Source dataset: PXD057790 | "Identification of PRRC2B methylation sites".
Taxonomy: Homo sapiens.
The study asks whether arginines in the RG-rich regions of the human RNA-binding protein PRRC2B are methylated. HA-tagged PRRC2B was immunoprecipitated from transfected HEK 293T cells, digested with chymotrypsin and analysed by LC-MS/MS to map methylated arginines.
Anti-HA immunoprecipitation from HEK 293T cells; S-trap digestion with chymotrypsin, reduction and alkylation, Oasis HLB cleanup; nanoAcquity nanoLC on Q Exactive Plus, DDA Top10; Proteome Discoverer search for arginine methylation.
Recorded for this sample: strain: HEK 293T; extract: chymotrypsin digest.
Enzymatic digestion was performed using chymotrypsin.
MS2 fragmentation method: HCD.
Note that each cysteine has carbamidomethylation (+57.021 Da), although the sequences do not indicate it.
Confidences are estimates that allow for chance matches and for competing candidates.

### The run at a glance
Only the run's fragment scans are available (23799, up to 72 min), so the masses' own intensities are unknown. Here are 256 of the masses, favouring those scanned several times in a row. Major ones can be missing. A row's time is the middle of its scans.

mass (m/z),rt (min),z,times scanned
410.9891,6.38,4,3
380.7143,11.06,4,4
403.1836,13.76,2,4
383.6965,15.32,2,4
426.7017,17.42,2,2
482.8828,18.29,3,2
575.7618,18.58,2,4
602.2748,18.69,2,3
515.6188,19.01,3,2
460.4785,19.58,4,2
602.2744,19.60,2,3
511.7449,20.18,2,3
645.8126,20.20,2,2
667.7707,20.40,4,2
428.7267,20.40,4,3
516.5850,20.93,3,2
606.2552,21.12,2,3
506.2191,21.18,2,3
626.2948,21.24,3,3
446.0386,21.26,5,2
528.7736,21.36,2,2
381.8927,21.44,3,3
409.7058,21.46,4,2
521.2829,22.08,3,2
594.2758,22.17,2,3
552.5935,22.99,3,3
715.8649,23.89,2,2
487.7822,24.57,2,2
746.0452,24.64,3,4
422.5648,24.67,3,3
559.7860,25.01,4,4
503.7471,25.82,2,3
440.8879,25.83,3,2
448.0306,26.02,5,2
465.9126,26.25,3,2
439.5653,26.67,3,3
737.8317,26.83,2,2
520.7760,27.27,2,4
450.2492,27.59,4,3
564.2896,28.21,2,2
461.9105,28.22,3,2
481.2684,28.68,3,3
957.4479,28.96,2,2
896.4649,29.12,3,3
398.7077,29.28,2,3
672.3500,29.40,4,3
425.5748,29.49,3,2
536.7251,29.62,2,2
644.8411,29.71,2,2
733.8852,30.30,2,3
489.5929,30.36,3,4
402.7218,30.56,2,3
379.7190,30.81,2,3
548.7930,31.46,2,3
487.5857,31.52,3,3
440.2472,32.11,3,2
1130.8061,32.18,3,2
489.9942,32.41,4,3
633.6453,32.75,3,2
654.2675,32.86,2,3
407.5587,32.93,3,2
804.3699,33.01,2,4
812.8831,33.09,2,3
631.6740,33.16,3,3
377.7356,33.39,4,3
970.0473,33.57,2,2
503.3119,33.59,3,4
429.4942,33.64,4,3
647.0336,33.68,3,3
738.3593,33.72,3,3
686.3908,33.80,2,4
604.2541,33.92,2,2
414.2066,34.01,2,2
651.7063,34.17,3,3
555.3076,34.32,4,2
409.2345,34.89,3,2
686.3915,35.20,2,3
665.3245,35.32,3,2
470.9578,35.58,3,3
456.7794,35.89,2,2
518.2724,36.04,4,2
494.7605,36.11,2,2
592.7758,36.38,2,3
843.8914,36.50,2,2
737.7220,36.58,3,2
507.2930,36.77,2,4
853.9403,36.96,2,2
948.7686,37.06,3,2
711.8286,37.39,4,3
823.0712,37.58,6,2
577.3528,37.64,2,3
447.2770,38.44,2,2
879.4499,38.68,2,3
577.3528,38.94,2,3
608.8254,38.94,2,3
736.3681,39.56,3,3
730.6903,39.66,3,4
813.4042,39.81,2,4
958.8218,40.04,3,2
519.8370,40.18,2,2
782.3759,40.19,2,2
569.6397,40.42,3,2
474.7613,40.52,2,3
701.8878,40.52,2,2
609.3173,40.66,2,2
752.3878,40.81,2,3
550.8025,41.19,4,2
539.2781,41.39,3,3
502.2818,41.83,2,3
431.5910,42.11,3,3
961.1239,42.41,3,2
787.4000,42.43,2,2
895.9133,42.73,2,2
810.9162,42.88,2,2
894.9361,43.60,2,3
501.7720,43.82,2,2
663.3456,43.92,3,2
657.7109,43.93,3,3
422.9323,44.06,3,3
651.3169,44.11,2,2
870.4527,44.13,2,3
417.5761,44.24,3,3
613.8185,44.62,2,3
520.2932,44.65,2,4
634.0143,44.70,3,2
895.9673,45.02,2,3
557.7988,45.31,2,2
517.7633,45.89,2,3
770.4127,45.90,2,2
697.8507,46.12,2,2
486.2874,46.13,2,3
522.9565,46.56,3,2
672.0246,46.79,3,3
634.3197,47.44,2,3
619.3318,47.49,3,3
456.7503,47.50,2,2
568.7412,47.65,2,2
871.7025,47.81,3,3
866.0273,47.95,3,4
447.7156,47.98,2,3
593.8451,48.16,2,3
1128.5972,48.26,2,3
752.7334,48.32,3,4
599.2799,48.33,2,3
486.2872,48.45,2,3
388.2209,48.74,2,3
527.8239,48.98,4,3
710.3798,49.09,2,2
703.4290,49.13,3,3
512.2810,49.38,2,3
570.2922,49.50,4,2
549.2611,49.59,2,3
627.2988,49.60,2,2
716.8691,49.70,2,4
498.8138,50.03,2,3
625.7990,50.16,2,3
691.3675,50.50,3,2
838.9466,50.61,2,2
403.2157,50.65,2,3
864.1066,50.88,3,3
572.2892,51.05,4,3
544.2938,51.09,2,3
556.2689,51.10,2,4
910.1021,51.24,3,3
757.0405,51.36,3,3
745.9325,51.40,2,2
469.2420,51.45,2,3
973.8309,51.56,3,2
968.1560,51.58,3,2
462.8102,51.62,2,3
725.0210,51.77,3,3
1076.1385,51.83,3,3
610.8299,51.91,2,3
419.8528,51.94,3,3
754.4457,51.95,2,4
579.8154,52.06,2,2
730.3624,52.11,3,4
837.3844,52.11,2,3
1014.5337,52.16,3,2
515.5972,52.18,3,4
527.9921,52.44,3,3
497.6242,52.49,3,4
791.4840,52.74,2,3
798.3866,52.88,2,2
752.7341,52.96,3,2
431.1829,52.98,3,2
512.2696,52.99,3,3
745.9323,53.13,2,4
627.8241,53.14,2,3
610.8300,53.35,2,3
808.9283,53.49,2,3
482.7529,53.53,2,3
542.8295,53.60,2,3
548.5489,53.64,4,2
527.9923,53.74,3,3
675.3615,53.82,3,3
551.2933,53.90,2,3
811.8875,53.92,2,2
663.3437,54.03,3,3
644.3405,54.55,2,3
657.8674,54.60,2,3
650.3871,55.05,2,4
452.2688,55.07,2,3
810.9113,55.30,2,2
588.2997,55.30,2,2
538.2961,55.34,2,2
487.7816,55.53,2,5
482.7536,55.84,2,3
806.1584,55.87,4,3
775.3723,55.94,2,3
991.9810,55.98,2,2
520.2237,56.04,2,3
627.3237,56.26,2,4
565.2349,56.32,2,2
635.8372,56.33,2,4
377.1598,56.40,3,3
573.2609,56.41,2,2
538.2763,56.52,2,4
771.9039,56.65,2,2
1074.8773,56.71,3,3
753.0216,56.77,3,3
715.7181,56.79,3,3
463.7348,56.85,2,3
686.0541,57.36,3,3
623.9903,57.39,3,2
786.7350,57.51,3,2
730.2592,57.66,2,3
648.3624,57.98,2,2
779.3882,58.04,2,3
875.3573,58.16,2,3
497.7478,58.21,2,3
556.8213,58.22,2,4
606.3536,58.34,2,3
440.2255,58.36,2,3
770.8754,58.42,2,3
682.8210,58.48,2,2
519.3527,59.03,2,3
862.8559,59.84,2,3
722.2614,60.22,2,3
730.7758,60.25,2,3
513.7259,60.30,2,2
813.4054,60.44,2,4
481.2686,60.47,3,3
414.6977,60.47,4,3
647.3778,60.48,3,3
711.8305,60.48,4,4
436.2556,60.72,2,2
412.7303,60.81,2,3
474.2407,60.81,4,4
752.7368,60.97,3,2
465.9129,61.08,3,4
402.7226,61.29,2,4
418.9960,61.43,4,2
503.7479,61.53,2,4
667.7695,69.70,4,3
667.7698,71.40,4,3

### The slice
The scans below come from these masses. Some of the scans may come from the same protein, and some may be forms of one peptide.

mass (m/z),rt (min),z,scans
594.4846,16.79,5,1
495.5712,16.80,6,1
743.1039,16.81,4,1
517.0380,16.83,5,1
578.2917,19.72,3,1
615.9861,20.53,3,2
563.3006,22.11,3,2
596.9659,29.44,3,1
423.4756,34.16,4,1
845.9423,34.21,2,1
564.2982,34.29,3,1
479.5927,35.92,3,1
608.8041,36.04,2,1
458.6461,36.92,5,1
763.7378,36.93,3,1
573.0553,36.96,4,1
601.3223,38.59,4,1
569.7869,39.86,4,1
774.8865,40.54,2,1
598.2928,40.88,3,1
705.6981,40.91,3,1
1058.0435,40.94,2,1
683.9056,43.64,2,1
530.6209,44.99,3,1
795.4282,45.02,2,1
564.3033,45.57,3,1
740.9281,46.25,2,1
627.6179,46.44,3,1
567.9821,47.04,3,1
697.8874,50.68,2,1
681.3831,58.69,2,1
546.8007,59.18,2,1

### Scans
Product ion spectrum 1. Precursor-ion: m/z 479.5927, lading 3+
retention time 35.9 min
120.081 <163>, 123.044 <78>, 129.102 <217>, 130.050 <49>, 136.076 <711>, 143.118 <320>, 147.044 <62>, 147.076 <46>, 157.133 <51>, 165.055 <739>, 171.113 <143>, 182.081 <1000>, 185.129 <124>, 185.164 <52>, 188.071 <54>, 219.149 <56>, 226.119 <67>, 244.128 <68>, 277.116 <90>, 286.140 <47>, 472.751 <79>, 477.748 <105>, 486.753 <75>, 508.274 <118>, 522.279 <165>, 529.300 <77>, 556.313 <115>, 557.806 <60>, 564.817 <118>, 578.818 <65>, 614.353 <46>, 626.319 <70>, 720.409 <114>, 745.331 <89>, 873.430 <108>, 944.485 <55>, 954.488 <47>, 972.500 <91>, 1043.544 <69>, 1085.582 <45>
Candidate: GLDKSEDKVIAVY 99%
Protein: Stress-70 protein, mitochondrial (HSPA9, P38646)
Interpreted peaks: y1 = 182.081; imm. Y = 136.076; a2 = 143.118; b2 = 171.113; internal IA = 185.129; b8 = 873.430; b9-H2O++ = 477.748; b9 = 972.500; b7 = 745.331; b9++ = 486.753; internal DK = 244.128; b11++ = 578.818; internal IA-CO = 157.133; b3 = 286.140; b9-H2O = 954.488; b10 = 1085.582

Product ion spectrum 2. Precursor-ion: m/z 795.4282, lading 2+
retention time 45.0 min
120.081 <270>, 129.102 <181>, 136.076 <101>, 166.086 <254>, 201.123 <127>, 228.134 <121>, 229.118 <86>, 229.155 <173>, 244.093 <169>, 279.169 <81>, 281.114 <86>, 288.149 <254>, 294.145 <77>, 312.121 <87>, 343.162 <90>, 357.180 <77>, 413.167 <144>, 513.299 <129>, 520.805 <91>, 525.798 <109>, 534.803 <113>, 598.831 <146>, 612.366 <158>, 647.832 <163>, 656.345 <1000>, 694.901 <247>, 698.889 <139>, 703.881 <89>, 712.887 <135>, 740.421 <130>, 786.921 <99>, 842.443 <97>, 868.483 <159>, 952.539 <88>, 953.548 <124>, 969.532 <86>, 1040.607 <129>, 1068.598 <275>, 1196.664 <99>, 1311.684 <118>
Candidate: RMPKVQQTVQDLF 99%
Protein: Stress-70 protein, mitochondrial (HSPA9, P38646)
Interpreted peaks: b11++ = 656.345; b9 = 1068.598; imm. F = 120.081; y1 = 166.086; b2 = 288.149; internal QD = 244.093; b11-NH3++ = 647.832; b7 = 868.483; b5 = 612.366; b10++ = 598.831; b12++ = 712.887; b6 = 740.421; b4 = 513.299; a9 = 1040.607; internal TV = 201.123; internal VQ = 228.134; b11 = 1311.684; b9++ = 534.803; b9-H2O++ = 525.798; b10 = 1196.664; precursor-NH3++ = 786.921; internal VQD = 343.162; b12-H2O++ = 703.881; b8 = 969.532; internal DL = 229.118; y2 = 279.169; internal QDL = 357.180

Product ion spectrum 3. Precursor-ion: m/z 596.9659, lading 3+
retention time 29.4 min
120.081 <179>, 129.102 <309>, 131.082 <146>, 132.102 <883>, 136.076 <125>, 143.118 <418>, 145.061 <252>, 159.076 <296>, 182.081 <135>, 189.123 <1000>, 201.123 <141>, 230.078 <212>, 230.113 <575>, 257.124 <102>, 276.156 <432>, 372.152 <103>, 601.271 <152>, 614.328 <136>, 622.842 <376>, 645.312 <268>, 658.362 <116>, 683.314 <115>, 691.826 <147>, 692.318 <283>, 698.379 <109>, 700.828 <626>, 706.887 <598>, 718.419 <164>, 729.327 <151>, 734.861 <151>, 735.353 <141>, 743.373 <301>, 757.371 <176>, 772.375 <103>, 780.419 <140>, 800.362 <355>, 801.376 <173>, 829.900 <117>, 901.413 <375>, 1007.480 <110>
Candidate: NDSQRQATKDAGQISGL 99%
Protein: Stress-70 protein, mitochondrial (HSPA9, P38646)
Interpreted peaks: y2 = 189.123; y1 = 132.102; b13++ = 700.828; y3 = 276.156; b8 = 901.413; b7 = 800.362; b13-NH3++ = 692.318; internal SG = 145.061; b2 = 230.078; b14++ = 757.371; b5 = 601.271; b6 = 729.327; b13-H2O++ = 691.826; internal IS = 201.123; a7 = 772.375; internal DAGQ = 372.152; internal AGQ = 257.124

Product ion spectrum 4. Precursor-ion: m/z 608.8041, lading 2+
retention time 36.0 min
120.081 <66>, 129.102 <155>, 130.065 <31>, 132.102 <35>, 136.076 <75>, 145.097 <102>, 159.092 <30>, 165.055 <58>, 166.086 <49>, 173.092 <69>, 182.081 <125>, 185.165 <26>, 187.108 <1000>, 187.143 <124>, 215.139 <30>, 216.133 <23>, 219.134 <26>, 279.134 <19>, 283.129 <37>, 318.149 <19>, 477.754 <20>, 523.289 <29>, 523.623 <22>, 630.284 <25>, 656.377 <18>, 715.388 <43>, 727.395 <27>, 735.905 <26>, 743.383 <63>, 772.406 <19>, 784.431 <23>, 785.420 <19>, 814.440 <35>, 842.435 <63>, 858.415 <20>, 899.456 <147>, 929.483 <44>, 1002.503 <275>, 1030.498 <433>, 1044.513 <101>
Candidate: TADGERLVGMPA 99%
Protein: Stress-70 protein, mitochondrial (HSPA9, P38646)
Interpreted peaks: y2 = 187.108; b10 = 1030.498; a10 = 1002.503; b9 = 899.456; a2 = 145.097; y10 = 1044.513; b2 = 173.092; b8 = 842.435; y9 = 929.483; a8 = 814.440; b6 = 630.284; y3 = 318.149

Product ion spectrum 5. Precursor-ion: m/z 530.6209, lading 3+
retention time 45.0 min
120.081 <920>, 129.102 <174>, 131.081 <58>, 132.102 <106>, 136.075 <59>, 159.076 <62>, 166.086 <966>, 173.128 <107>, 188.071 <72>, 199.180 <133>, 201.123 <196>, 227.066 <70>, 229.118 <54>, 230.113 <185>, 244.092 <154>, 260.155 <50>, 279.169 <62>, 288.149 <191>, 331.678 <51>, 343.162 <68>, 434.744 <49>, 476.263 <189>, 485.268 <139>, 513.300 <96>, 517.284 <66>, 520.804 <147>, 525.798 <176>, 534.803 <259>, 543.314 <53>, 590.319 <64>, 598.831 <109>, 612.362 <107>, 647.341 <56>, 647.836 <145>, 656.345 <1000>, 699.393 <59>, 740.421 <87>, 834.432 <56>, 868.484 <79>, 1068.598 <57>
The same neutral mass as scan 2, at another charge and at about the same time. Shared peaks include that scan's b6, b7, b9, b9++, b10++, b11++, y1 and y2.
Candidate: RMPKVQQTVQDLF 99%
Protein: Stress-70 protein, mitochondrial (HSPA9, P38646)
Interpreted peaks: b11++ = 656.345; y1 = 166.086; imm. F = 120.081; b9++ = 534.803; internal TV = 201.123; b2 = 288.149; b8-H2O++ = 476.263; internal QT = 230.113; b9-H2O++ = 525.798; internal QD = 244.092; b11-NH3++ = 647.836; b8++ = 485.268; b10++ = 598.831; b5 = 612.362; internal TV-CO = 173.128; b4 = 513.300; b6 = 740.421; b7 = 868.484; internal VQD = 343.162; b10-NH3++ = 590.319; y2 = 279.169; b9 = 1068.598; b11-H2O++ = 647.341; internal DL = 229.118; a2 = 260.155; b7++ = 434.744

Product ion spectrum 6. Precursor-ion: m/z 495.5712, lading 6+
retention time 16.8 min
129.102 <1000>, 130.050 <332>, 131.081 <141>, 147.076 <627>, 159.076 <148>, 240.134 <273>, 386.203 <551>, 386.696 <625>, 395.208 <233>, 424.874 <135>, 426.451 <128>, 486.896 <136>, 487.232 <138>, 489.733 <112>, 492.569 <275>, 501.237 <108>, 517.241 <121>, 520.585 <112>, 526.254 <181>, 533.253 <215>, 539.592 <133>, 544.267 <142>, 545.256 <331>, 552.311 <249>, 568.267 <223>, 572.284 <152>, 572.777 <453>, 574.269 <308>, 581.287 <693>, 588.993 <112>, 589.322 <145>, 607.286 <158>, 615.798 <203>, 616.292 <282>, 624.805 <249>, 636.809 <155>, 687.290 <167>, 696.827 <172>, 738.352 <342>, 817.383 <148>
Candidate: KKMASEREGSGSSGTGEQKEDQKEEKQ 90%
Protein: Stress-70 protein, mitochondrial (HSPA9, P38646)
Interpreted peaks: b2++ = 129.102; b11++ = 581.287; y1 = 147.076; y6-NH3++ = 386.696; y3-H2O = 386.203; b11-NH3++ = 572.777; y12++ = 738.352; y1-NH3 = 130.050; y14+++ = 545.256; y15+++ = 574.269; b12-NH3++ = 616.292; y12+++ = 492.569; b12++ = 624.805; y6++ = 395.208; y4 = 533.253; b12-H2O++ = 615.798; y13+++ = 526.254; b14++ = 696.827; y10-NH3++ = 636.809; b11-H2O++ = 572.284; y14++ = 817.383; internal AS = 159.076; b10-NH3++ = 544.267; internal AS-CO = 131.081; y8++ = 517.241

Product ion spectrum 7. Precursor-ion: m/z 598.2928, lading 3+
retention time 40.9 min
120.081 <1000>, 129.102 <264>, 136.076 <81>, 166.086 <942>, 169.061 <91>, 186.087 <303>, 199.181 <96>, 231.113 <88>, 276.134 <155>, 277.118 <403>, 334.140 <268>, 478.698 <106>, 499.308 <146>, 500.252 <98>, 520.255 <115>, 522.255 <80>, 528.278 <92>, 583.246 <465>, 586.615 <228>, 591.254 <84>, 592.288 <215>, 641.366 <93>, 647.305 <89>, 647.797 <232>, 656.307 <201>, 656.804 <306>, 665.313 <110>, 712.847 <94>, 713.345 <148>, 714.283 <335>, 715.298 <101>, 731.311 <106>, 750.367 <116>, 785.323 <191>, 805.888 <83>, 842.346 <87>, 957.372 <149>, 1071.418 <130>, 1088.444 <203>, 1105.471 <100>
Candidate: QGEREMAGDNKLLGQF 90%
Protein: Stress-70 protein, mitochondrial (HSPA9, P38646)
Interpreted peaks: imm. F = 120.081; y1 = 166.086; b5-NH3 = 583.246; y2-NH3 = 277.118; b6-NH3 = 714.283; b12-NH3++ = 656.804; b2 = 186.087; y3-NH3 = 334.140; precursor-H2O+++ = 592.288; b10 = 1088.444; b12-H2O++ = 656.307; b7-NH3 = 785.323; y2-H2O = 276.134; b9-NH3 = 957.372; b13-NH3++ = 713.345; b10-NH3 = 1071.418; b14++ = 750.367; b12++ = 665.313; b6 = 731.311; b9-H2O++ = 478.698; b13-H2O++ = 712.847; b2-NH3 = 169.061; b8-NH3 = 842.346; b15-NH3++ = 805.888

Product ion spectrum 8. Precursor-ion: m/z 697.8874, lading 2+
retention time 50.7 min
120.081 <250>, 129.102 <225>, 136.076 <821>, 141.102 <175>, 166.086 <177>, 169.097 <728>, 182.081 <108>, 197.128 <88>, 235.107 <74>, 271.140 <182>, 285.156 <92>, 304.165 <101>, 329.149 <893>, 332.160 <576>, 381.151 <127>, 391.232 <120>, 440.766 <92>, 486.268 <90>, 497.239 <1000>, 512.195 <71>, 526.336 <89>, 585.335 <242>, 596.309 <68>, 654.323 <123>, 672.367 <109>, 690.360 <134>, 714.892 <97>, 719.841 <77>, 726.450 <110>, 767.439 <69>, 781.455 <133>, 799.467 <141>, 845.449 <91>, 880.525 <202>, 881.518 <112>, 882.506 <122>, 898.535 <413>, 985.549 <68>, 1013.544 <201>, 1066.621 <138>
Candidate: TAKNAVITVPAYF 99%
Protein: Stress-70 protein, mitochondrial (HSPA9, P38646)
Interpreted peaks: y4 = 497.239; y2 = 329.149; imm. Y = 136.076; internal PA = 169.097; internal PAY = 332.160; b9 = 898.535; imm. F = 120.081; b6 = 585.335; b9-H2O = 880.525; y1 = 166.086; internal PA-CO = 141.102; b8 = 799.467; b11 = 1066.621; b8-H2O = 781.455; b8-H2O++ = 391.232; internal NAV = 285.156; b9-H2O++ = 440.766; b5 = 486.268; internal VP = 197.128; internal AY = 235.107; y5 = 596.309

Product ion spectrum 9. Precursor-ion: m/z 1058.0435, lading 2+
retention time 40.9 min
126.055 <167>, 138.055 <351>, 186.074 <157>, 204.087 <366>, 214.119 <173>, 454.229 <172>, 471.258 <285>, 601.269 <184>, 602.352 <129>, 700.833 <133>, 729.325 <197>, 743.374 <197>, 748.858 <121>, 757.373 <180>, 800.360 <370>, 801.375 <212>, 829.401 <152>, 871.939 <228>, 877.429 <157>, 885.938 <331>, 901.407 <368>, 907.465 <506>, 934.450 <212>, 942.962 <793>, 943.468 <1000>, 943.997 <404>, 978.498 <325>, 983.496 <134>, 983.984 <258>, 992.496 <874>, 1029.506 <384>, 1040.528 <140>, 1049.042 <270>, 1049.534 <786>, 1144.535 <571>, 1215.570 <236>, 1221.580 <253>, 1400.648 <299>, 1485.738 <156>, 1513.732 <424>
Against scan 3, this peptide measures about 326.20 Da heavier. The peaks in common include that scan's b5, b6, b7, b8, b13++ and b14++. Moved by the same mass: that scan's y3 to 602.352 (y6 here).
Candidate: NDSQRQATKDAGQISGLNVL 99%
Protein: Stress-70 protein, mitochondrial (HSPA9, P38646)
Interpreted peaks: b18++ isotope = 943.468; b19++ = 992.496; b18++ = 942.962; precursor-NH3++ = 1049.534; b10 = 1144.535; b14 = 1513.732; b9 = 1029.506; b7 = 800.360; b8 = 901.407; b17++ = 885.938; b13 = 1400.648; precursor-H2O++ = 1049.042; b19-NH3++ = 983.984; b11 = 1215.570; b18-NH3++ = 934.450; b6 = 729.325; b5 = 601.269; b14++ = 757.373; internal NV = 214.119; b17-NH3++ = 877.429; a14 = 1485.738; b16++ = 829.401; b19-H2O++ = 983.496; b13++ = 700.833; y6 = 602.352; b14-NH3++ = 748.858

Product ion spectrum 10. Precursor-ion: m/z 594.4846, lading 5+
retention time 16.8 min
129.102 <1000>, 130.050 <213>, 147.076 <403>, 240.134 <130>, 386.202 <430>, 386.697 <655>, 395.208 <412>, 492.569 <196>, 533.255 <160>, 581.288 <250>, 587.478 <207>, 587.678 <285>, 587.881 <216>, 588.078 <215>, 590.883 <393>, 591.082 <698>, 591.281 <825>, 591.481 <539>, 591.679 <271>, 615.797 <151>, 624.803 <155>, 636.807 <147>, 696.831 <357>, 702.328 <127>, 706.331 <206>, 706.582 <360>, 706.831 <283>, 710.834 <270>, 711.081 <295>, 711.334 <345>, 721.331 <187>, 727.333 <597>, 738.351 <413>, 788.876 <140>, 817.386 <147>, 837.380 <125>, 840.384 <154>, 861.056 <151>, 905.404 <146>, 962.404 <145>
The same neutral mass as scan 6, at another charge and at about the same time. Recurring here: scan 6's b12++, b14++, y1, y4, y6++, y12++, y12+++ and y14++.
Candidate: KKMASEREGSGSSGTGEQKEDQKEEKQ 90%
Protein: Stress-70 protein, mitochondrial (HSPA9, P38646)
Interpreted peaks: b2++ = 129.102; precursor-NH3^5 isotope = 591.281; precursor-NH3^5 = 591.082; y6-NH3++ = 386.697; b21+++ = 727.333; precursor-NH3^5 2nd isotope = 591.481; y3-H2O = 386.202; y12++ = 738.351; y6++ = 395.208; y1 = 147.076; precursor-H2O^5 = 590.883; b14++ = 696.831; precursor-NH3^5 3rd isotope = 591.679; b11++ = 581.288; y1-NH3 = 130.050; y12+++ = 492.569; y4 = 533.255; b12++ = 624.803; b17++ = 840.384; b12-H2O++ = 615.797; y24+++ = 861.056; y10-NH3++ = 636.807; y14++ = 817.386; y13++ = 788.876; y23+++ = 837.380

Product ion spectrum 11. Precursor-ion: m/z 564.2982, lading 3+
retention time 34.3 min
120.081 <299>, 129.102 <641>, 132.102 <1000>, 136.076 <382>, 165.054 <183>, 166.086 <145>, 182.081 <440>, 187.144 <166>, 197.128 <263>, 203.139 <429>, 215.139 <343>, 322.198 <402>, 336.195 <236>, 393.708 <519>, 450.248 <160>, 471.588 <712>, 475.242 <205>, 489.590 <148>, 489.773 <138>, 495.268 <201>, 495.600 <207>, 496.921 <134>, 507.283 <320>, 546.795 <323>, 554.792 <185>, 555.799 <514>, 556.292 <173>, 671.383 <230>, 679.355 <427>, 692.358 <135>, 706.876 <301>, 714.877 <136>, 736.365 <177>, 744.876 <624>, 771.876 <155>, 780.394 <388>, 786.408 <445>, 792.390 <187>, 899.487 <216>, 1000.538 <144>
Candidate: KRETGVDLTKDNMAL 99%
Protein: Stress-70 protein, mitochondrial (HSPA9, P38646)
Interpreted peaks: y1 = 132.102; b13++ = 744.876; b7++ = 393.708; b7 = 786.408; y2 = 203.139; b12++ = 679.355; b14++ = 780.394; internal LT = 215.139; internal LT-H2O = 197.128; b6++ = 336.195; b6 = 671.383; b8 = 899.487; y7 = 792.390; b13-NH3++ = 736.365; internal LT-CO = 187.144; b8++ = 450.248; b14-NH3++ = 771.876; b9 = 1000.538

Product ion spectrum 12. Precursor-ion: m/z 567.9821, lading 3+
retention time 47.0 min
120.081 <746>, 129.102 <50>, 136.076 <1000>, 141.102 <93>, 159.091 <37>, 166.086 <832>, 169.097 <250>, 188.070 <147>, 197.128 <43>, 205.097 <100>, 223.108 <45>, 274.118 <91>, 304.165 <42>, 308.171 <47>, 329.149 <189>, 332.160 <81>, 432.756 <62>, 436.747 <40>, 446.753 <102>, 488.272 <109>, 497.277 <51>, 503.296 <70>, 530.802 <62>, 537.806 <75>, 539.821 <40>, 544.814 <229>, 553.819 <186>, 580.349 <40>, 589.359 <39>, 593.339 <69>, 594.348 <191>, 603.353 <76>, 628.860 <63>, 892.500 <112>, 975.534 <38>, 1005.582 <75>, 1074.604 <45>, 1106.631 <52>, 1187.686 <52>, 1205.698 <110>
Compared with scan 8, this peptide measures about 307.16 Da heavier. The peaks in common include scan 8's y1 and y2. Shifted by that mass: scan 8's b6 to 892.500 (b9 here), b8 to 1106.631 (b11 here), b9 to 1205.698 (b12 here).
Candidate: LGHTAKNAVITVPAYF 90%
Protein: Stress-70 protein, mitochondrial (HSPA9, P38646)
Interpreted peaks: imm. Y = 136.076; y1 = 166.086; imm. F = 120.081; internal PA = 169.097; b11-H2O++ = 544.814; b12-H2O++ = 594.348; y2 = 329.149; b11++ = 553.819; b9 = 892.500; b12 = 1205.698; b9++ = 446.753; internal PA-CO = 141.102; internal PAY = 332.160; b12++ = 603.353; b10 = 1005.582; b10++ = 503.296; b11 = 1106.631; b12-H2O = 1187.686; b3 = 308.171; internal VP = 197.128

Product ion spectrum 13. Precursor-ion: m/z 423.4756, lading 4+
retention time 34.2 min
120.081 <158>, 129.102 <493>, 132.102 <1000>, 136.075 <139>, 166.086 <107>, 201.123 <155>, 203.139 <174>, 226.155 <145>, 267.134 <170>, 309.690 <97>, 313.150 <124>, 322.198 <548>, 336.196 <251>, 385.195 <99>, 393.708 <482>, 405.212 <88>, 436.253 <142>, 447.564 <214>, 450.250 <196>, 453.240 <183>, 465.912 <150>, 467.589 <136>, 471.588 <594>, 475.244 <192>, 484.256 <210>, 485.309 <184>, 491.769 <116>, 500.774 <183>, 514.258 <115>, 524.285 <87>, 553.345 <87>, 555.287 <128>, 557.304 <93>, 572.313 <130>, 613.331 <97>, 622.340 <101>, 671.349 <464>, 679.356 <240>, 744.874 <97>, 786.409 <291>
The same neutral mass as scan 11, in a different charge state and at about the same time. Shared peaks include that scan's b6++, b7, b7++, b8++, b12++, b13++, y1 and y2.
Candidate: KRETGVDLTKDNMAL 99%
Protein: Stress-70 protein, mitochondrial (HSPA9, P38646)
Interpreted peaks: y1 = 132.102; b7++ = 393.708; b7 = 786.409; b6++ = 336.196; b12++ = 679.356; b8++ = 450.250; b9++ = 500.774; y8++ = 453.240; y2 = 203.139; b5 = 572.313; b5-NH3 = 555.287; b9-H2O++ = 491.769; b11++ = 622.340; b7-NH3++ = 385.195; b11-H2O++ = 613.331; b13++ = 744.874

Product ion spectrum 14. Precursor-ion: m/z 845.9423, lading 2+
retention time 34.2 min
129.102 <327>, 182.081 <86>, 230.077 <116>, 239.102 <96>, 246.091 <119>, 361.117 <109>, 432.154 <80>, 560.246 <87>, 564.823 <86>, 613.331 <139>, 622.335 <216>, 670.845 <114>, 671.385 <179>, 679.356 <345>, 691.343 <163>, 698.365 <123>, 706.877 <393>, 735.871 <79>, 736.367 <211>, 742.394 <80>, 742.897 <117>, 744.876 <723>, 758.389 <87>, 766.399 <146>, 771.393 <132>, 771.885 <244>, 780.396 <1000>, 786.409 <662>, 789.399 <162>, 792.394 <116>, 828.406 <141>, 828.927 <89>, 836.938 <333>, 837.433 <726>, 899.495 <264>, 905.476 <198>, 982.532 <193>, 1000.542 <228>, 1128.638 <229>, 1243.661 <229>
Same neutral mass as scan 11, in a different charge state and at about the same time. Recurring here: that scan's b6, b7, b8, b9, b12++, b13++, b14++ and y7.
Candidate: KRETGVDLTKDNMAL 99%
Protein: Stress-70 protein, mitochondrial (HSPA9, P38646)
Interpreted peaks: b14++ = 780.396; precursor-NH3++ = 837.433; b13++ = 744.876; b7 = 786.409; b12++ = 679.356; precursor-H2O++ = 836.938; b8 = 899.495; b14-NH3++ = 771.885; b11 = 1243.661; b10 = 1128.638; b9 = 1000.542; b11++ = 622.335; b13-NH3++ = 736.367; y8 = 905.476; b9-H2O = 982.532; b6 = 671.385; y6 = 691.343; b11-H2O++ = 613.331; b14-H2O++ = 771.393; internal NM = 246.091; internal DN = 230.077; y7 = 792.394; b12-NH3++ = 670.845; internal DNM = 361.117; b10++ = 564.823; internal DNMA = 432.154; b13-H2O++ = 735.871

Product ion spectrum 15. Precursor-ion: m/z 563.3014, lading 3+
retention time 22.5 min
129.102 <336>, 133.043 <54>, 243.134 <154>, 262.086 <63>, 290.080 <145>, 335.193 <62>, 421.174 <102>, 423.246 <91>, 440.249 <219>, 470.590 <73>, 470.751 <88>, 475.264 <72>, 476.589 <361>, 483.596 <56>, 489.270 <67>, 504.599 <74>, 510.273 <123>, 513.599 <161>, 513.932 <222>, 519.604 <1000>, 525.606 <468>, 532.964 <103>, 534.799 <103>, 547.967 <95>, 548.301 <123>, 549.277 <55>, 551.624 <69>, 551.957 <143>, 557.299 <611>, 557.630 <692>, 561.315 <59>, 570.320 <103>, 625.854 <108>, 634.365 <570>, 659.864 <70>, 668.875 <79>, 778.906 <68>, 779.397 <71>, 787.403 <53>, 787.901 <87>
Candidate: QRVREAAEKAKCEL 90%
Protein: Stress-70 protein, mitochondrial (HSPA9, P38646)
Interpreted peaks: precursor-NH3+++ = 557.630; precursor-H2O+++ = 557.299; b11++ = 634.365; y2-H2O = 243.134; b11-NH3++ = 625.854; b9++ = 534.799; b10++ = 570.320; y3 = 421.174; b8++ = 470.751; b13++ = 778.906; b5++ = 335.193; b10-H2O++ = 561.315; y4 = 549.277; imm. C(cam) = 133.043

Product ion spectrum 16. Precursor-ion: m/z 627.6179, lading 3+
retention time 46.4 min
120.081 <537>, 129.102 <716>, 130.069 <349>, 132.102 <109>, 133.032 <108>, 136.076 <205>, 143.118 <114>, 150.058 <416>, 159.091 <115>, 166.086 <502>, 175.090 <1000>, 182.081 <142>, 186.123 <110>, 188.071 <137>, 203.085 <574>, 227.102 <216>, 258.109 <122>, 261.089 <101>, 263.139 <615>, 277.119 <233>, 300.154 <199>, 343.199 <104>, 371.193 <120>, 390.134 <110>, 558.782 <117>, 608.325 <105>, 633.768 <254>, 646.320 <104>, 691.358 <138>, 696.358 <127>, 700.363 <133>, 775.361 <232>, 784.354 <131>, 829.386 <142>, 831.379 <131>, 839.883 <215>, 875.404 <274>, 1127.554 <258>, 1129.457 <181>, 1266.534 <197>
Candidate: MAEGIIHDTETKMEEF 90%
Protein: Stress-70 protein, mitochondrial (HSPA9, P38646)
Interpreted peaks: a2 = 175.090; b2 = 203.085; imm. F = 120.081; y1 = 166.086; y15++ = 875.404; y10++ = 633.768; y2-H2O = 277.119; y13++ = 775.361; y14++ = 839.883; internal EGI = 300.154; y10 = 1266.534; y6 = 784.354; internal AEG = 258.109; internal AEGI = 371.193; internal MEE = 390.134; internal ME = 261.089

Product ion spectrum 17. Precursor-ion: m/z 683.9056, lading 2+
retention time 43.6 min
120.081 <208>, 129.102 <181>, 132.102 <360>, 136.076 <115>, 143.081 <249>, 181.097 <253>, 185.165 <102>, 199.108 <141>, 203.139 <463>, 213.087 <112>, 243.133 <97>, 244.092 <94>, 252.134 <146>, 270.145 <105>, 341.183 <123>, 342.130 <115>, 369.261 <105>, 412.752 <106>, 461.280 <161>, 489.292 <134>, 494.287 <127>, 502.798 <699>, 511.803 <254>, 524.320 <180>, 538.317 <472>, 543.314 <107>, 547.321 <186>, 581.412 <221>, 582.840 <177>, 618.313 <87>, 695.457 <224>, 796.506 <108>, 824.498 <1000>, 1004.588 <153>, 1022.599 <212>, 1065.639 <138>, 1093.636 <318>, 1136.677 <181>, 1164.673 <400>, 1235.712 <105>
Candidate: VLRVINEPTAAAL 99%
Protein: Stress-70 protein, mitochondrial (HSPA9, P38646)
Interpreted peaks: b7 = 824.498; b9-H2O++ = 502.798; b10-H2O++ = 538.317; y2 = 203.139; b11 = 1164.673; y1 = 132.102; b10 = 1093.636; b9++ = 511.803; internal PT-H2O = 181.097; internal AA = 143.081; b6 = 695.457; b5 = 581.412; b9 = 1022.599; b10++ = 547.321; a11 = 1136.677; b11++ = 582.840; b8++ = 461.280; b9-H2O = 1004.588; internal PTA-H2O = 252.134; internal PT = 199.108; a10 = 1065.639; internal PTAA = 341.183; a7 = 796.506; y6 = 543.314; b7++ = 412.752; b3 = 369.261; b12 = 1235.712; internal PTA = 270.145; a2 = 185.165; internal NE = 244.092

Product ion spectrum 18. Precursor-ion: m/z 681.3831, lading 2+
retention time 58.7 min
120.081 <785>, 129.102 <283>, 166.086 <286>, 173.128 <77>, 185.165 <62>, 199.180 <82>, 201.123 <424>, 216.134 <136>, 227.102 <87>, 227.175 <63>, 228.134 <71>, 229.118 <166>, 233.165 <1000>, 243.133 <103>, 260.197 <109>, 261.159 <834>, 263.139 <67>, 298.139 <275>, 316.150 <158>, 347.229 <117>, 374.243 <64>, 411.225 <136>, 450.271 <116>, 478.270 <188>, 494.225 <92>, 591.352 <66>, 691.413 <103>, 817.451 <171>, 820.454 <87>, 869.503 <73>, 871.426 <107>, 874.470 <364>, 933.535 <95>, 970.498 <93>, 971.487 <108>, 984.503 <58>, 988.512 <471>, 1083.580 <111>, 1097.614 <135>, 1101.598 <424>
Candidate: DISILEIQKGVF 90%
Protein: Stress-70 protein, mitochondrial (HSPA9, P38646)
Interpreted peaks: imm. F = 120.081; a2 = 201.123; y1 = 166.086; b3-H2O = 298.139; b2 = 229.118; b3 = 316.150; b4-H2O = 411.225; b10 = 1097.614; y4 = 450.271; y6 = 691.413; y8 = 933.535; y7 = 820.454
Apparently also in the isolation window: FLINGPEIMSKL, 2+, precursor 681.38. Ions: y2 = 260.197; b2 = 261.159; y3 = 347.229; b3 = 374.243; y4 = 478.270; y5 = 591.352; y7 = 817.451; y8 = 874.470; y9 = 988.512; y10 = 1101.598

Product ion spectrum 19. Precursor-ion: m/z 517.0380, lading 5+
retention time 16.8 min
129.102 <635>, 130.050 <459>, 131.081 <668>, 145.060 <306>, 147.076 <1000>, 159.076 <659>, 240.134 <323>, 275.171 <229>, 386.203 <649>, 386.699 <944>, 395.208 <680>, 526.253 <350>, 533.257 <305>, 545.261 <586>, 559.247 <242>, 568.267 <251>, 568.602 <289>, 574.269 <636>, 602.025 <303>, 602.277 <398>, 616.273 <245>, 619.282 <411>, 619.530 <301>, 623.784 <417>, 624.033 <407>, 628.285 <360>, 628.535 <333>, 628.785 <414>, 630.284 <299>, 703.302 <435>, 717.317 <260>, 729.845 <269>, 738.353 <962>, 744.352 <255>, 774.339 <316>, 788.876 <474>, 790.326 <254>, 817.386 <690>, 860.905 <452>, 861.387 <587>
Against scan 6, the neutral mass is about 387.23 Da lighter. Recurring here: that scan's y1, y4, y6++, y12++, y13+++, y14++, y14+++ and y15+++.
Candidate: ASEREGSGSSGTGEQKEDQKEEKQ 99%
Protein: Stress-70 protein, mitochondrial (HSPA9, P38646)
Interpreted peaks: y1 = 147.076; y12++ = 738.353; y6-NH3++ = 386.699; y14++ = 817.386; y6++ = 395.208; a2 = 131.081; b2 = 159.076; y3-H2O = 386.203; y15+++ = 574.269; y14+++ = 545.261; y13++ = 788.876; y1-NH3 = 130.050; y15++ = 860.905; y13+++ = 526.253; b8 = 774.339; internal GS = 145.060; y4 = 533.257; b6 = 630.284; y12-NH3++ = 729.845; b7 = 717.317; y2 = 275.171

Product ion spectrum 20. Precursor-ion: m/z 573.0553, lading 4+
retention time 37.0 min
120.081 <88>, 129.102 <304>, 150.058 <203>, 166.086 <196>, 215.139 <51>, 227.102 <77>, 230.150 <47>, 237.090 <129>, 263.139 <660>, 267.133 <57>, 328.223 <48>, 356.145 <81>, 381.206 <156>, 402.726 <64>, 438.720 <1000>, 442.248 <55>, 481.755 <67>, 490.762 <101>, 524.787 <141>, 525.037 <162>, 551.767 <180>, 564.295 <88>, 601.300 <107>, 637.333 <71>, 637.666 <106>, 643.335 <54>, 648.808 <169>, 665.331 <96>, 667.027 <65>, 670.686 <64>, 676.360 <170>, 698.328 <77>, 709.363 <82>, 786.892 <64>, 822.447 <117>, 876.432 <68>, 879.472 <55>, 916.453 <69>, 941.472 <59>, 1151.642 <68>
Candidate: IGRRYDDPEVQKDIKNVPF 99%
Protein: Stress-70 protein, mitochondrial (HSPA9, P38646)
Interpreted peaks: b7++ = 438.720; y2 = 263.139; y1 = 166.086; b9++ = 551.767; b17+++ = 676.360; b6++ = 381.206; b10++ = 601.300; b11++ = 665.331; imm. F = 120.081; internal PE = 227.102; b7 = 876.432; b13++ = 786.892; b16+++ = 643.335

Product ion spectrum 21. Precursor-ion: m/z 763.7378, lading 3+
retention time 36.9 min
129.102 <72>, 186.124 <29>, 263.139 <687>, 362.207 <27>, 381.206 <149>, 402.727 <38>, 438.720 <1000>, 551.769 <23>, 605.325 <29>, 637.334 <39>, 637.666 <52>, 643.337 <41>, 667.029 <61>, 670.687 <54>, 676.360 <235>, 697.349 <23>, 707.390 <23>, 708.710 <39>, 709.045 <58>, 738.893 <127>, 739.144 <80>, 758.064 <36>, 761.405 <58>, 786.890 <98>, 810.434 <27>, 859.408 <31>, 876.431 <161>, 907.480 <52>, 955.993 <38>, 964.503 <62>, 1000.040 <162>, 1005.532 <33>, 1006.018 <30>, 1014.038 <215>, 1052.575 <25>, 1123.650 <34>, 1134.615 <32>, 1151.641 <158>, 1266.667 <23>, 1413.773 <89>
The same neutral mass as scan 20, at another charge and at about the same time. Shared peaks include that scan's b6++, b7, b7++, b9++, b13++ and y2.
Candidate: IGRRYDDPEVQKDIKNVPF 90%
Protein: Stress-70 protein, mitochondrial (HSPA9, P38646)
Interpreted peaks: b7++ = 438.720; y2 = 263.139; b17++ = 1014.038; b7 = 876.431; b6++ = 381.206; b13++ = 786.890; y12 = 1413.773; b16++ = 964.503; b6 = 761.405; b15++ = 907.480; b16-NH3++ = 955.993; precursor-NH3+++ = 758.064; b17-NH3++ = 1005.532; b7-NH3 = 859.408; y3 = 362.207; b9++ = 551.769; internal PEVQKD = 697.349; y12++ = 707.390

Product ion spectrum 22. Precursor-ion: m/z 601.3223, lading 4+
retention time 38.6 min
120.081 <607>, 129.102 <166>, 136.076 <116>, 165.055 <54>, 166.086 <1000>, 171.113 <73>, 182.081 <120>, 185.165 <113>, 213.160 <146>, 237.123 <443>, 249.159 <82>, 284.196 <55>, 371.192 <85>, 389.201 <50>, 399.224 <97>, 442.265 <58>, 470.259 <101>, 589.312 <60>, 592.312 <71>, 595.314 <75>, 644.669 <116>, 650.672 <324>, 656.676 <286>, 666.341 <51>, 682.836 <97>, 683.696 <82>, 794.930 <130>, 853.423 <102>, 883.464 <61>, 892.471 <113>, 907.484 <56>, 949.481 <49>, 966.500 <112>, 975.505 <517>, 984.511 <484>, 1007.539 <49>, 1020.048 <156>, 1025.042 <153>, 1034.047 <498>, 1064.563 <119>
Candidate: EGKQAKVLENAEGARTTPSVVAF 60%
Protein: Stress-70 protein, mitochondrial (HSPA9, P38646), if the peptide is right
Interpreted peaks: y1 = 166.086; imm. F = 120.081; b19-H2O++ = 975.505; b20++ = 1034.047; b19++ = 984.511; y2 = 237.123; b19+++ = 656.676; b20-H2O++ = 1025.042; internal VL = 213.160; internal VL-CO = 185.165; b17++ = 892.471; b17+++ = 595.314; internal VA = 171.113; b17-H2O++ = 883.464

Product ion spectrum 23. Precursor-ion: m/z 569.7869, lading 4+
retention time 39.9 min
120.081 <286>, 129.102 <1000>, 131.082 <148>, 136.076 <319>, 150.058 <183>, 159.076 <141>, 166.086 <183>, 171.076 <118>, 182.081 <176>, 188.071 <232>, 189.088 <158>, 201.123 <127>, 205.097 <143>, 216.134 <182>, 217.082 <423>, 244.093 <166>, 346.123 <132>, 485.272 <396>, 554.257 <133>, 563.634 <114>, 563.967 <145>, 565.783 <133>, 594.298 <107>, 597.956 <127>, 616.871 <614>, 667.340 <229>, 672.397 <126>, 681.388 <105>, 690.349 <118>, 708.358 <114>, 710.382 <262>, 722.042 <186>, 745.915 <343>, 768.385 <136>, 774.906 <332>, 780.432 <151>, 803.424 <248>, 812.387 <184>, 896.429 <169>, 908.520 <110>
Candidate: KDQLPADECNKLKEEISKM 90%
Protein: Stress-70 protein, mitochondrial (HSPA9, P38646)
Interpreted peaks: b4 = 485.272; y13++ = 812.387; y1 = 150.058; a2 = 216.134; y15++ = 896.429; b7 = 768.385; y15+++ = 597.956; y11++ = 690.349

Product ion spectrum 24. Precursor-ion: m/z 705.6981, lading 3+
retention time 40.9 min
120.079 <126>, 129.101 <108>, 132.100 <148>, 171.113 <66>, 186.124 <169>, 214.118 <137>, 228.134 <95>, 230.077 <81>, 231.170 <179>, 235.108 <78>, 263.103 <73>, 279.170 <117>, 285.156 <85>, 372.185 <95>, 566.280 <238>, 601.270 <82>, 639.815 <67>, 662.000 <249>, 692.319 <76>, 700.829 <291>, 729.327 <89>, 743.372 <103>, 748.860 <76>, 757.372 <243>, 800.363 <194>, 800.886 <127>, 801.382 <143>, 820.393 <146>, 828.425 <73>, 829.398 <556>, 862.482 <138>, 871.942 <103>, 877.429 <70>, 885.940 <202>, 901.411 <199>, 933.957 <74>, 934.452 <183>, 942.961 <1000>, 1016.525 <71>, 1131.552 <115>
The same neutral mass as scan 9, in a different charge state and at about the same time. The peaks in common include that scan's b6, b7, b8, b13++, b14++, b16++, b17++ and b18++.
Candidate: NDSQRQATKDAGQISGLNVL 99%
Protein: Stress-70 protein, mitochondrial (HSPA9, P38646)
Interpreted peaks: b18++ = 942.961; b16++ = 829.398; b13++ = 700.829; b14++ = 757.372; b17++ = 885.940; b8 = 901.411; b7 = 800.363; b18-NH3++ = 934.452; y2 = 231.170; internal NV-CO = 186.124; y1 = 132.100; b16-H2O++ = 820.393; b15++ isotope = 801.382; internal NV = 214.118; b15++ = 800.886; internal LN = 228.134; internal KDAG = 372.185; b6 = 729.327; internal GLN = 285.156; b5 = 601.270; b2 = 230.077; b14-NH3++ = 748.860; b13-NH3++ = 692.319; b18-H2O++ = 933.957; b17-NH3++ = 877.429; internal GL = 171.113

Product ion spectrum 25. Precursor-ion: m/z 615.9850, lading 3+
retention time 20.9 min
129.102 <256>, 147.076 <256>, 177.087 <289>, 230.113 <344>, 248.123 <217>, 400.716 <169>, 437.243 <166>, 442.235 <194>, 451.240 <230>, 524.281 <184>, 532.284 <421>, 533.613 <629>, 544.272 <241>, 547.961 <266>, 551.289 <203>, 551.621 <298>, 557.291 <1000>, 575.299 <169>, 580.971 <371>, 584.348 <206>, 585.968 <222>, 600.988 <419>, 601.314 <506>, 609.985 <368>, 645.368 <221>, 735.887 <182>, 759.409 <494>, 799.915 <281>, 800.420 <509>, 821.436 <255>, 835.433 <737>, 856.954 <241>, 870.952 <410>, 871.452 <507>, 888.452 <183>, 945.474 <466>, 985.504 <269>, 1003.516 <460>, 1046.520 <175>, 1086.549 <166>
Candidate: LARKDSETGENIRQAAS 99%
Protein: Stress-70 protein, mitochondrial (HSPA9, P38646)
Interpreted peaks: b15++ = 835.433; b7 = 800.420; b16++ isotope = 871.452; y7 = 759.409; y9 = 945.474; y5 = 532.284; b16++ = 870.952; precursor-H2O+++ = 609.985; y3-H2O = 230.113; y2 = 177.087; b14++ = 799.915; b10++ = 544.272; b8++ = 451.240; y6 = 645.368; y3 = 248.123; b5 = 584.348; b8-H2O++ = 442.235; y8 = 888.452; b13++ = 735.887; y10 = 1046.520; b7++ = 400.716

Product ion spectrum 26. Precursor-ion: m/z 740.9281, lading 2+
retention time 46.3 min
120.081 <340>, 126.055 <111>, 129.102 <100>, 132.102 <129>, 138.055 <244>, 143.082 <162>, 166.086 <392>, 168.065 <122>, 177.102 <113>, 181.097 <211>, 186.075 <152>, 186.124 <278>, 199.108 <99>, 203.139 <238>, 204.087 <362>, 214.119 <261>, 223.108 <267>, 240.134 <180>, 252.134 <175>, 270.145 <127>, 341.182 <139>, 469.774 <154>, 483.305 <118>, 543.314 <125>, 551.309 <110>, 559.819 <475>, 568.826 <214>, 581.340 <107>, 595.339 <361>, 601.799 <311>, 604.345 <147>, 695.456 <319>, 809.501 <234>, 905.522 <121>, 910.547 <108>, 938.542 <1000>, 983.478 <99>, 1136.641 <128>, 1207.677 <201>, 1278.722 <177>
Compared with scan 17, this peptide measures about 114.04 Da heavier. The peaks in common include that scan's y1, y2 and y6. Shifted by that mass, divided by the ion's charge: scan 17's b3 to 483.305 (b4 here), b5 to 695.456 (b6 here), b6 to 809.501 (b7 here), b7 to 938.542 (b8 here), b7++ to 469.774 (b8++ here).
Candidate: NVLRVINEPTAAAL 99%
Protein: Stress-70 protein, mitochondrial (HSPA9, P38646)
Interpreted peaks: b8 = 938.542; b10-H2O++ = 559.819; b11-H2O++ = 595.339; b6 = 695.456; a2 = 186.124; b2 = 214.119; y2 = 203.139; b7 = 809.501; b10++ = 568.826; internal PT-H2O = 181.097; b11 = 1207.677; b12 = 1278.722; internal PTA-H2O = 252.134; internal AA = 143.082; b8++ = 469.774; b11++ = 604.345; internal PTAA = 341.182; y1 = 132.102; b10 = 1136.641; internal PTA = 270.145; y6 = 543.314; b4 = 483.305; a8 = 910.547; internal PT = 199.108

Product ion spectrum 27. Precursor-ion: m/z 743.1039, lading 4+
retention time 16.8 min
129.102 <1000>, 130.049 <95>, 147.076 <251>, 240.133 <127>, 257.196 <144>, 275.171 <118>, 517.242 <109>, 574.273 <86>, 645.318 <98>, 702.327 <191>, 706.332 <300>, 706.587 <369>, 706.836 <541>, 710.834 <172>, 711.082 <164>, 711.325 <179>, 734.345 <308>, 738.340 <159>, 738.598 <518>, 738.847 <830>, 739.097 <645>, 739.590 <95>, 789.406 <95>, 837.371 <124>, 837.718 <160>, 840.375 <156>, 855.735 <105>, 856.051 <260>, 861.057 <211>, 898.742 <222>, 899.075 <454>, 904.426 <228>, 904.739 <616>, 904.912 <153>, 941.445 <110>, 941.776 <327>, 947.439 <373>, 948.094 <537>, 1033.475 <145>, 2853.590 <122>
Candidate: KKMASEREGSGSSGTGEQKEDQKEEKQ selected as M+1 99%
Protein: Stress-70 protein, mitochondrial (HSPA9, P38646)
Interpreted peaks: b2++ = 129.102; b15-NH3++ = 738.847; y25+++ = 904.739; precursor-NH3++++ = 738.598; b25+++ isotope = 899.075; y26+++ = 947.439; b26+++ isotope = 941.776; y1 = 147.076; y7 = 904.426; b25+++ = 898.742; y24+++ = 861.057; y12++ = 738.340; b17++ = 840.375; y8 = 1033.475; b2 = 257.196; y23+++ = 837.371; y2 = 275.171; b26+++ = 941.445; y8++ = 517.242; b24+++ = 855.735; y10++ = 645.318; y6 = 789.406; y1-NH3 = 130.049; y15+++ = 574.273

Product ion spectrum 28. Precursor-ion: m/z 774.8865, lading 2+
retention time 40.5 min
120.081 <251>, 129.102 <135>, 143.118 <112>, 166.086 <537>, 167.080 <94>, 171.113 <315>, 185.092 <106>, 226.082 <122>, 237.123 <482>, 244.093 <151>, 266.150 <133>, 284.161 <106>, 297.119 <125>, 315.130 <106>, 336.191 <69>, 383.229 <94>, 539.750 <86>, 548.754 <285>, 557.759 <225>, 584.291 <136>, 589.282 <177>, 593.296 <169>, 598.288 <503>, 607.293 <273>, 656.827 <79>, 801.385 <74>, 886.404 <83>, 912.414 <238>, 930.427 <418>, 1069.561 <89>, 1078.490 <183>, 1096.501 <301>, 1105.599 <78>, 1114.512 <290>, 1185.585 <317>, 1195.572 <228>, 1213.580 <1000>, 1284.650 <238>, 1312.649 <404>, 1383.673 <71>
Candidate: ENAEGARTTPSVVAF 99%
Protein: Stress-70 protein, mitochondrial (HSPA9, P38646)
Interpreted peaks: b12 = 1213.580; y1 = 166.086; b12-H2O++ = 598.288; y2 = 237.123; b9 = 930.427; b13 = 1312.649; a12 = 1185.585; internal VA = 171.113; b11-H2O = 1096.501; b11 = 1114.512; b11-H2O++ = 548.754; b12++ = 607.293; imm. F = 120.081; b9-H2O = 912.414; a13 = 1284.650; b12-H2O = 1195.572; b11++ = 557.759; b2 = 244.093; internal PSV-H2O = 266.150; b3-H2O = 297.119; b2-H2O = 226.082; internal VA-CO = 143.118; internal PSV = 284.161; b3 = 315.130; internal PS = 185.092; internal PSVV = 383.229; internal PS-H2O = 167.080; b13++ = 656.827; y11 = 1105.599; b14 = 1383.673; y3 = 336.191

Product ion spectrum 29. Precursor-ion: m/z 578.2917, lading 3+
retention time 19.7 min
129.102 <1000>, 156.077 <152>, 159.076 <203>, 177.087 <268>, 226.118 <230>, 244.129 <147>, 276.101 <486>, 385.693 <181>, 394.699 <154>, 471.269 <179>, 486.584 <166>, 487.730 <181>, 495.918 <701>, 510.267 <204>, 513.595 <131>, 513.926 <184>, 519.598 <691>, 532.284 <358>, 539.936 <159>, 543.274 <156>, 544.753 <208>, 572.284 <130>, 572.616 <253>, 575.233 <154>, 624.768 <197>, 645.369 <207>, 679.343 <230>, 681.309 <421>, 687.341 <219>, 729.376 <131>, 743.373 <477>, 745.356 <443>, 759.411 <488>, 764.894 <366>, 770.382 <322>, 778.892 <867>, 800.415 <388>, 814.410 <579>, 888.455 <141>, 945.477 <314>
Relative to scan 25, this peptide measures about 113.08 Da lighter. Recurring here: that scan's y2, y5, y6, y7, y8 and y9. Shifted by that mass, divided by the ion's charge: scan 25's b5 to 471.269 (b4 here), b7 to 687.341 (b6 here), b8++ to 394.699 (b7++ here), b10++ to 487.730 (b9++ here), b13++ to 679.343 (b12++ here).
Candidate: ARKDSETGENIRQAAS 99%
Protein: Stress-70 protein, mitochondrial (HSPA9, P38646)
Interpreted peaks: b14++ = 778.892; b15++ = 814.410; y7 = 759.411; b13++ = 743.373; y5 = 532.284; b7-H2O = 770.382; y9 = 945.477; y2 = 177.087; precursor-NH3+++ = 572.616; b12++ = 679.343; b6 = 687.341; b10++ = 544.753; y6 = 645.369; y2-H2O = 159.076; b7-H2O++ = 385.693; b9++ = 487.730; b4 = 471.269; b7++ = 394.699; internal KD = 244.129; y8 = 888.455; precursor-H2O+++ = 572.284

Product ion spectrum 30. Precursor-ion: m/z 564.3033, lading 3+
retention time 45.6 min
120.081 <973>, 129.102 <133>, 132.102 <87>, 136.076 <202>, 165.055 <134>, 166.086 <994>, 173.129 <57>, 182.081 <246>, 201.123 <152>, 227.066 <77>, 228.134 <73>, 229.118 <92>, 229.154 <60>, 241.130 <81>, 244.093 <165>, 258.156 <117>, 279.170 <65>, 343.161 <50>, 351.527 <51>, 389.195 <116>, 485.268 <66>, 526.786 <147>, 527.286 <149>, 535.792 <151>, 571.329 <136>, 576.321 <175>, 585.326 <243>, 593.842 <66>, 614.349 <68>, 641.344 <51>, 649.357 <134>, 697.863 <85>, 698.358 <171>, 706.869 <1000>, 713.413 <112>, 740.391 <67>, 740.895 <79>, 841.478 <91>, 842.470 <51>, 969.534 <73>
Compared with scan 2, this peptide measures about 101.05 Da heavier. Recurring here: that scan's y1 and y2. Shifted by that mass: that scan's b2 to 389.195 (b3 here), b4 to 614.349 (b5 here), b5 to 713.413 (b6 here), b6 to 841.478 (b7 here), b7 to 969.534 (b8 here).
Candidate: TRMPKVQQTVQDLF 99%
Protein: Stress-70 protein, mitochondrial (HSPA9, P38646)
Interpreted peaks: b12++ = 706.869; y1 = 166.086; imm. F = 120.081; b10++ = 585.326; b10-H2O++ = 576.321; b12-NH3++ = 698.358; internal QD = 244.093; internal TV = 201.123; b9++ = 535.792; b9-H2O++ isotope = 527.286; b9-H2O++ = 526.786; b11++ = 649.357; b2 = 258.156; b3 = 389.195; b6 = 713.413; internal DL = 229.118; b7 = 841.478; b12-H2O++ = 697.863; b2-NH3 = 241.130; b8 = 969.534; internal VQ = 228.134; b5 = 614.349; b8++ = 485.268; y2 = 279.170; internal TV-CO = 173.129; internal VQD = 343.161

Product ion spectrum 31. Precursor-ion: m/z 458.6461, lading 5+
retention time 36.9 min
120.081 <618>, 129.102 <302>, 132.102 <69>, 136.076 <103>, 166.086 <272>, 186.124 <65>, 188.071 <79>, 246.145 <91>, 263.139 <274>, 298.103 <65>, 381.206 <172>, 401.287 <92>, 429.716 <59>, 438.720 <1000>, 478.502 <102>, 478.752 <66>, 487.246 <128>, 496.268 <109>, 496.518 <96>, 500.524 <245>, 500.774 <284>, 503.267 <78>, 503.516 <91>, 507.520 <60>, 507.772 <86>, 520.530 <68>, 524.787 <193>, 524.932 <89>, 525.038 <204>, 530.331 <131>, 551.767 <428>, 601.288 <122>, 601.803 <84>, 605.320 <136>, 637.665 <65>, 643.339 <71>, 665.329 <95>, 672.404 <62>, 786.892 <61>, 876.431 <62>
The same neutral mass as scan 20, at another charge and at about the same time. Shared peaks include that scan's b7, b7++, b9++, b11++, b13++, b16+++, y1 and y2.
Candidate: IGRRYDDPEVQKDIKNVPF 99%
Protein: Stress-70 protein, mitochondrial (HSPA9, P38646)
Interpreted peaks: b7++ = 438.720; imm. F = 120.081; b9++ = 551.767; y2 = 263.139; y1 = 166.086; b6++ = 381.206; b15+++ = 605.320; b8++ = 487.246; imm. Y = 136.076; b11++ = 665.329; b13+++ = 524.932; b16+++ = 643.339; b7 = 876.431; b13++ = 786.892; b7-H2O++ = 429.716

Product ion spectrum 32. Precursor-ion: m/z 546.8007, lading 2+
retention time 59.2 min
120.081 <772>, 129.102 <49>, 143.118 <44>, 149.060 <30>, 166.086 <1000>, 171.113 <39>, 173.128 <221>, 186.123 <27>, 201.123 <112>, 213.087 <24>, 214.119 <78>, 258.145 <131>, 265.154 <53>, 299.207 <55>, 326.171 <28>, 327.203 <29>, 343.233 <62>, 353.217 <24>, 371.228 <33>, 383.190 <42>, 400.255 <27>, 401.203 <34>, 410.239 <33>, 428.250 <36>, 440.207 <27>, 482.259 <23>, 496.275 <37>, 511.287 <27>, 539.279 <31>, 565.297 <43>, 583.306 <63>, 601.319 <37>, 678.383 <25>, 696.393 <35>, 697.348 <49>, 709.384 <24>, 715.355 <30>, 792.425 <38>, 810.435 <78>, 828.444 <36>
Candidate: SLGIETLGGVF 99%
Protein: Stress-70 protein, mitochondrial (HSPA9, P38646)
Interpreted peaks: y1 = 166.086; imm. F = 120.081; a2 = 173.128; b3 = 258.145; b2 = 201.123; internal GGV = 214.119; b9-H2O = 810.435; b6-H2O = 583.306; a4 = 343.233; y2 = 265.154; internal LG-CO = 143.118; internal LG = 171.113; b6 = 601.319; b9 = 828.444; b7-H2O = 696.393; internal GIET = 401.203; b4 = 371.228; internal LGGV = 327.203; b4-H2O = 353.217; b5-H2O = 482.259

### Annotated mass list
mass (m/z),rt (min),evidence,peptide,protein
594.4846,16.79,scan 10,KKMASEREGSGSSGTGEQKEDQKEEKQ,HSPA9
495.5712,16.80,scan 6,KKMASEREGSGSSGTGEQKEDQKEEKQ,HSPA9
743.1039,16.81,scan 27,KKMASEREGSGSSGTGEQKEDQKEEKQ selected as M+1,HSPA9
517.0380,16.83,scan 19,ASEREGSGSSGTGEQKEDQKEEKQ,HSPA9
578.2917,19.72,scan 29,ARKDSETGENIRQAAS,HSPA9
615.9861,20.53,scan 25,LARKDSETGENIRQAAS,HSPA9
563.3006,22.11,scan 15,QRVREAAEKAKCEL,HSPA9
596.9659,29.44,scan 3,NDSQRQATKDAGQISGL,HSPA9
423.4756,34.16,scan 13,KRETGVDLTKDNMAL,HSPA9
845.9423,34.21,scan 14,KRETGVDLTKDNMAL,HSPA9
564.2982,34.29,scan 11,KRETGVDLTKDNMAL,HSPA9
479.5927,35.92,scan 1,GLDKSEDKVIAVY,HSPA9
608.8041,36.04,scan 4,TADGERLVGMPA,HSPA9
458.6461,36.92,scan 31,IGRRYDDPEVQKDIKNVPF,HSPA9
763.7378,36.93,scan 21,IGRRYDDPEVQKDIKNVPF,HSPA9
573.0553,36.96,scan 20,IGRRYDDPEVQKDIKNVPF,HSPA9
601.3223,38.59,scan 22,EGKQAKVLENAEGARTTPSVVAF (uncertain),"HSPA9, if the peptide is right"
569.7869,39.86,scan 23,KDQLPADECNKLKEEISKM,HSPA9
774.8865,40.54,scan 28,ENAEGARTTPSVVAF,HSPA9
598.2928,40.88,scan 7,QGEREMAGDNKLLGQF,HSPA9
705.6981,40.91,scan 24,NDSQRQATKDAGQISGLNVL,HSPA9
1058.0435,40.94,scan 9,NDSQRQATKDAGQISGLNVL,HSPA9
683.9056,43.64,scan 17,VLRVINEPTAAAL,HSPA9
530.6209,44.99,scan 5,RMPKVQQTVQDLF,HSPA9
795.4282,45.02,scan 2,RMPKVQQTVQDLF,HSPA9
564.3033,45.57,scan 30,TRMPKVQQTVQDLF,HSPA9
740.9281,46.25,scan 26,NVLRVINEPTAAAL,HSPA9
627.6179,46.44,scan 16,MAEGIIHDTETKMEEF,HSPA9
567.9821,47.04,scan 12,LGHTAKNAVITVPAYF,HSPA9
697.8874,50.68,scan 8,TAKNAVITVPAYF,HSPA9
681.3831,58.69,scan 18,DISILEIQKGVF,HSPA9
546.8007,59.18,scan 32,SLGIETLGGVF,HSPA9

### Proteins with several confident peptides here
- Scans 1, 2, 3, 4, 5, 6, 7, 8, 9, 10, 11, 12, 13, 14, 15, 16, 17, 18, 19, 20, 21, 23, 24, 25, 26, 27, 28, 29, 30, 31 and 32: 23 peptides of Stress-70 protein, mitochondrial (HSPA9, P38646). These scans cover residues 79-105, 124-142, 182-228, 231-243, 251-262, 291-319, 390-403, 444-454, 488-503, 584-618, 622-638 and 653-679 of its 679 residues. Scan 22 may belong here too.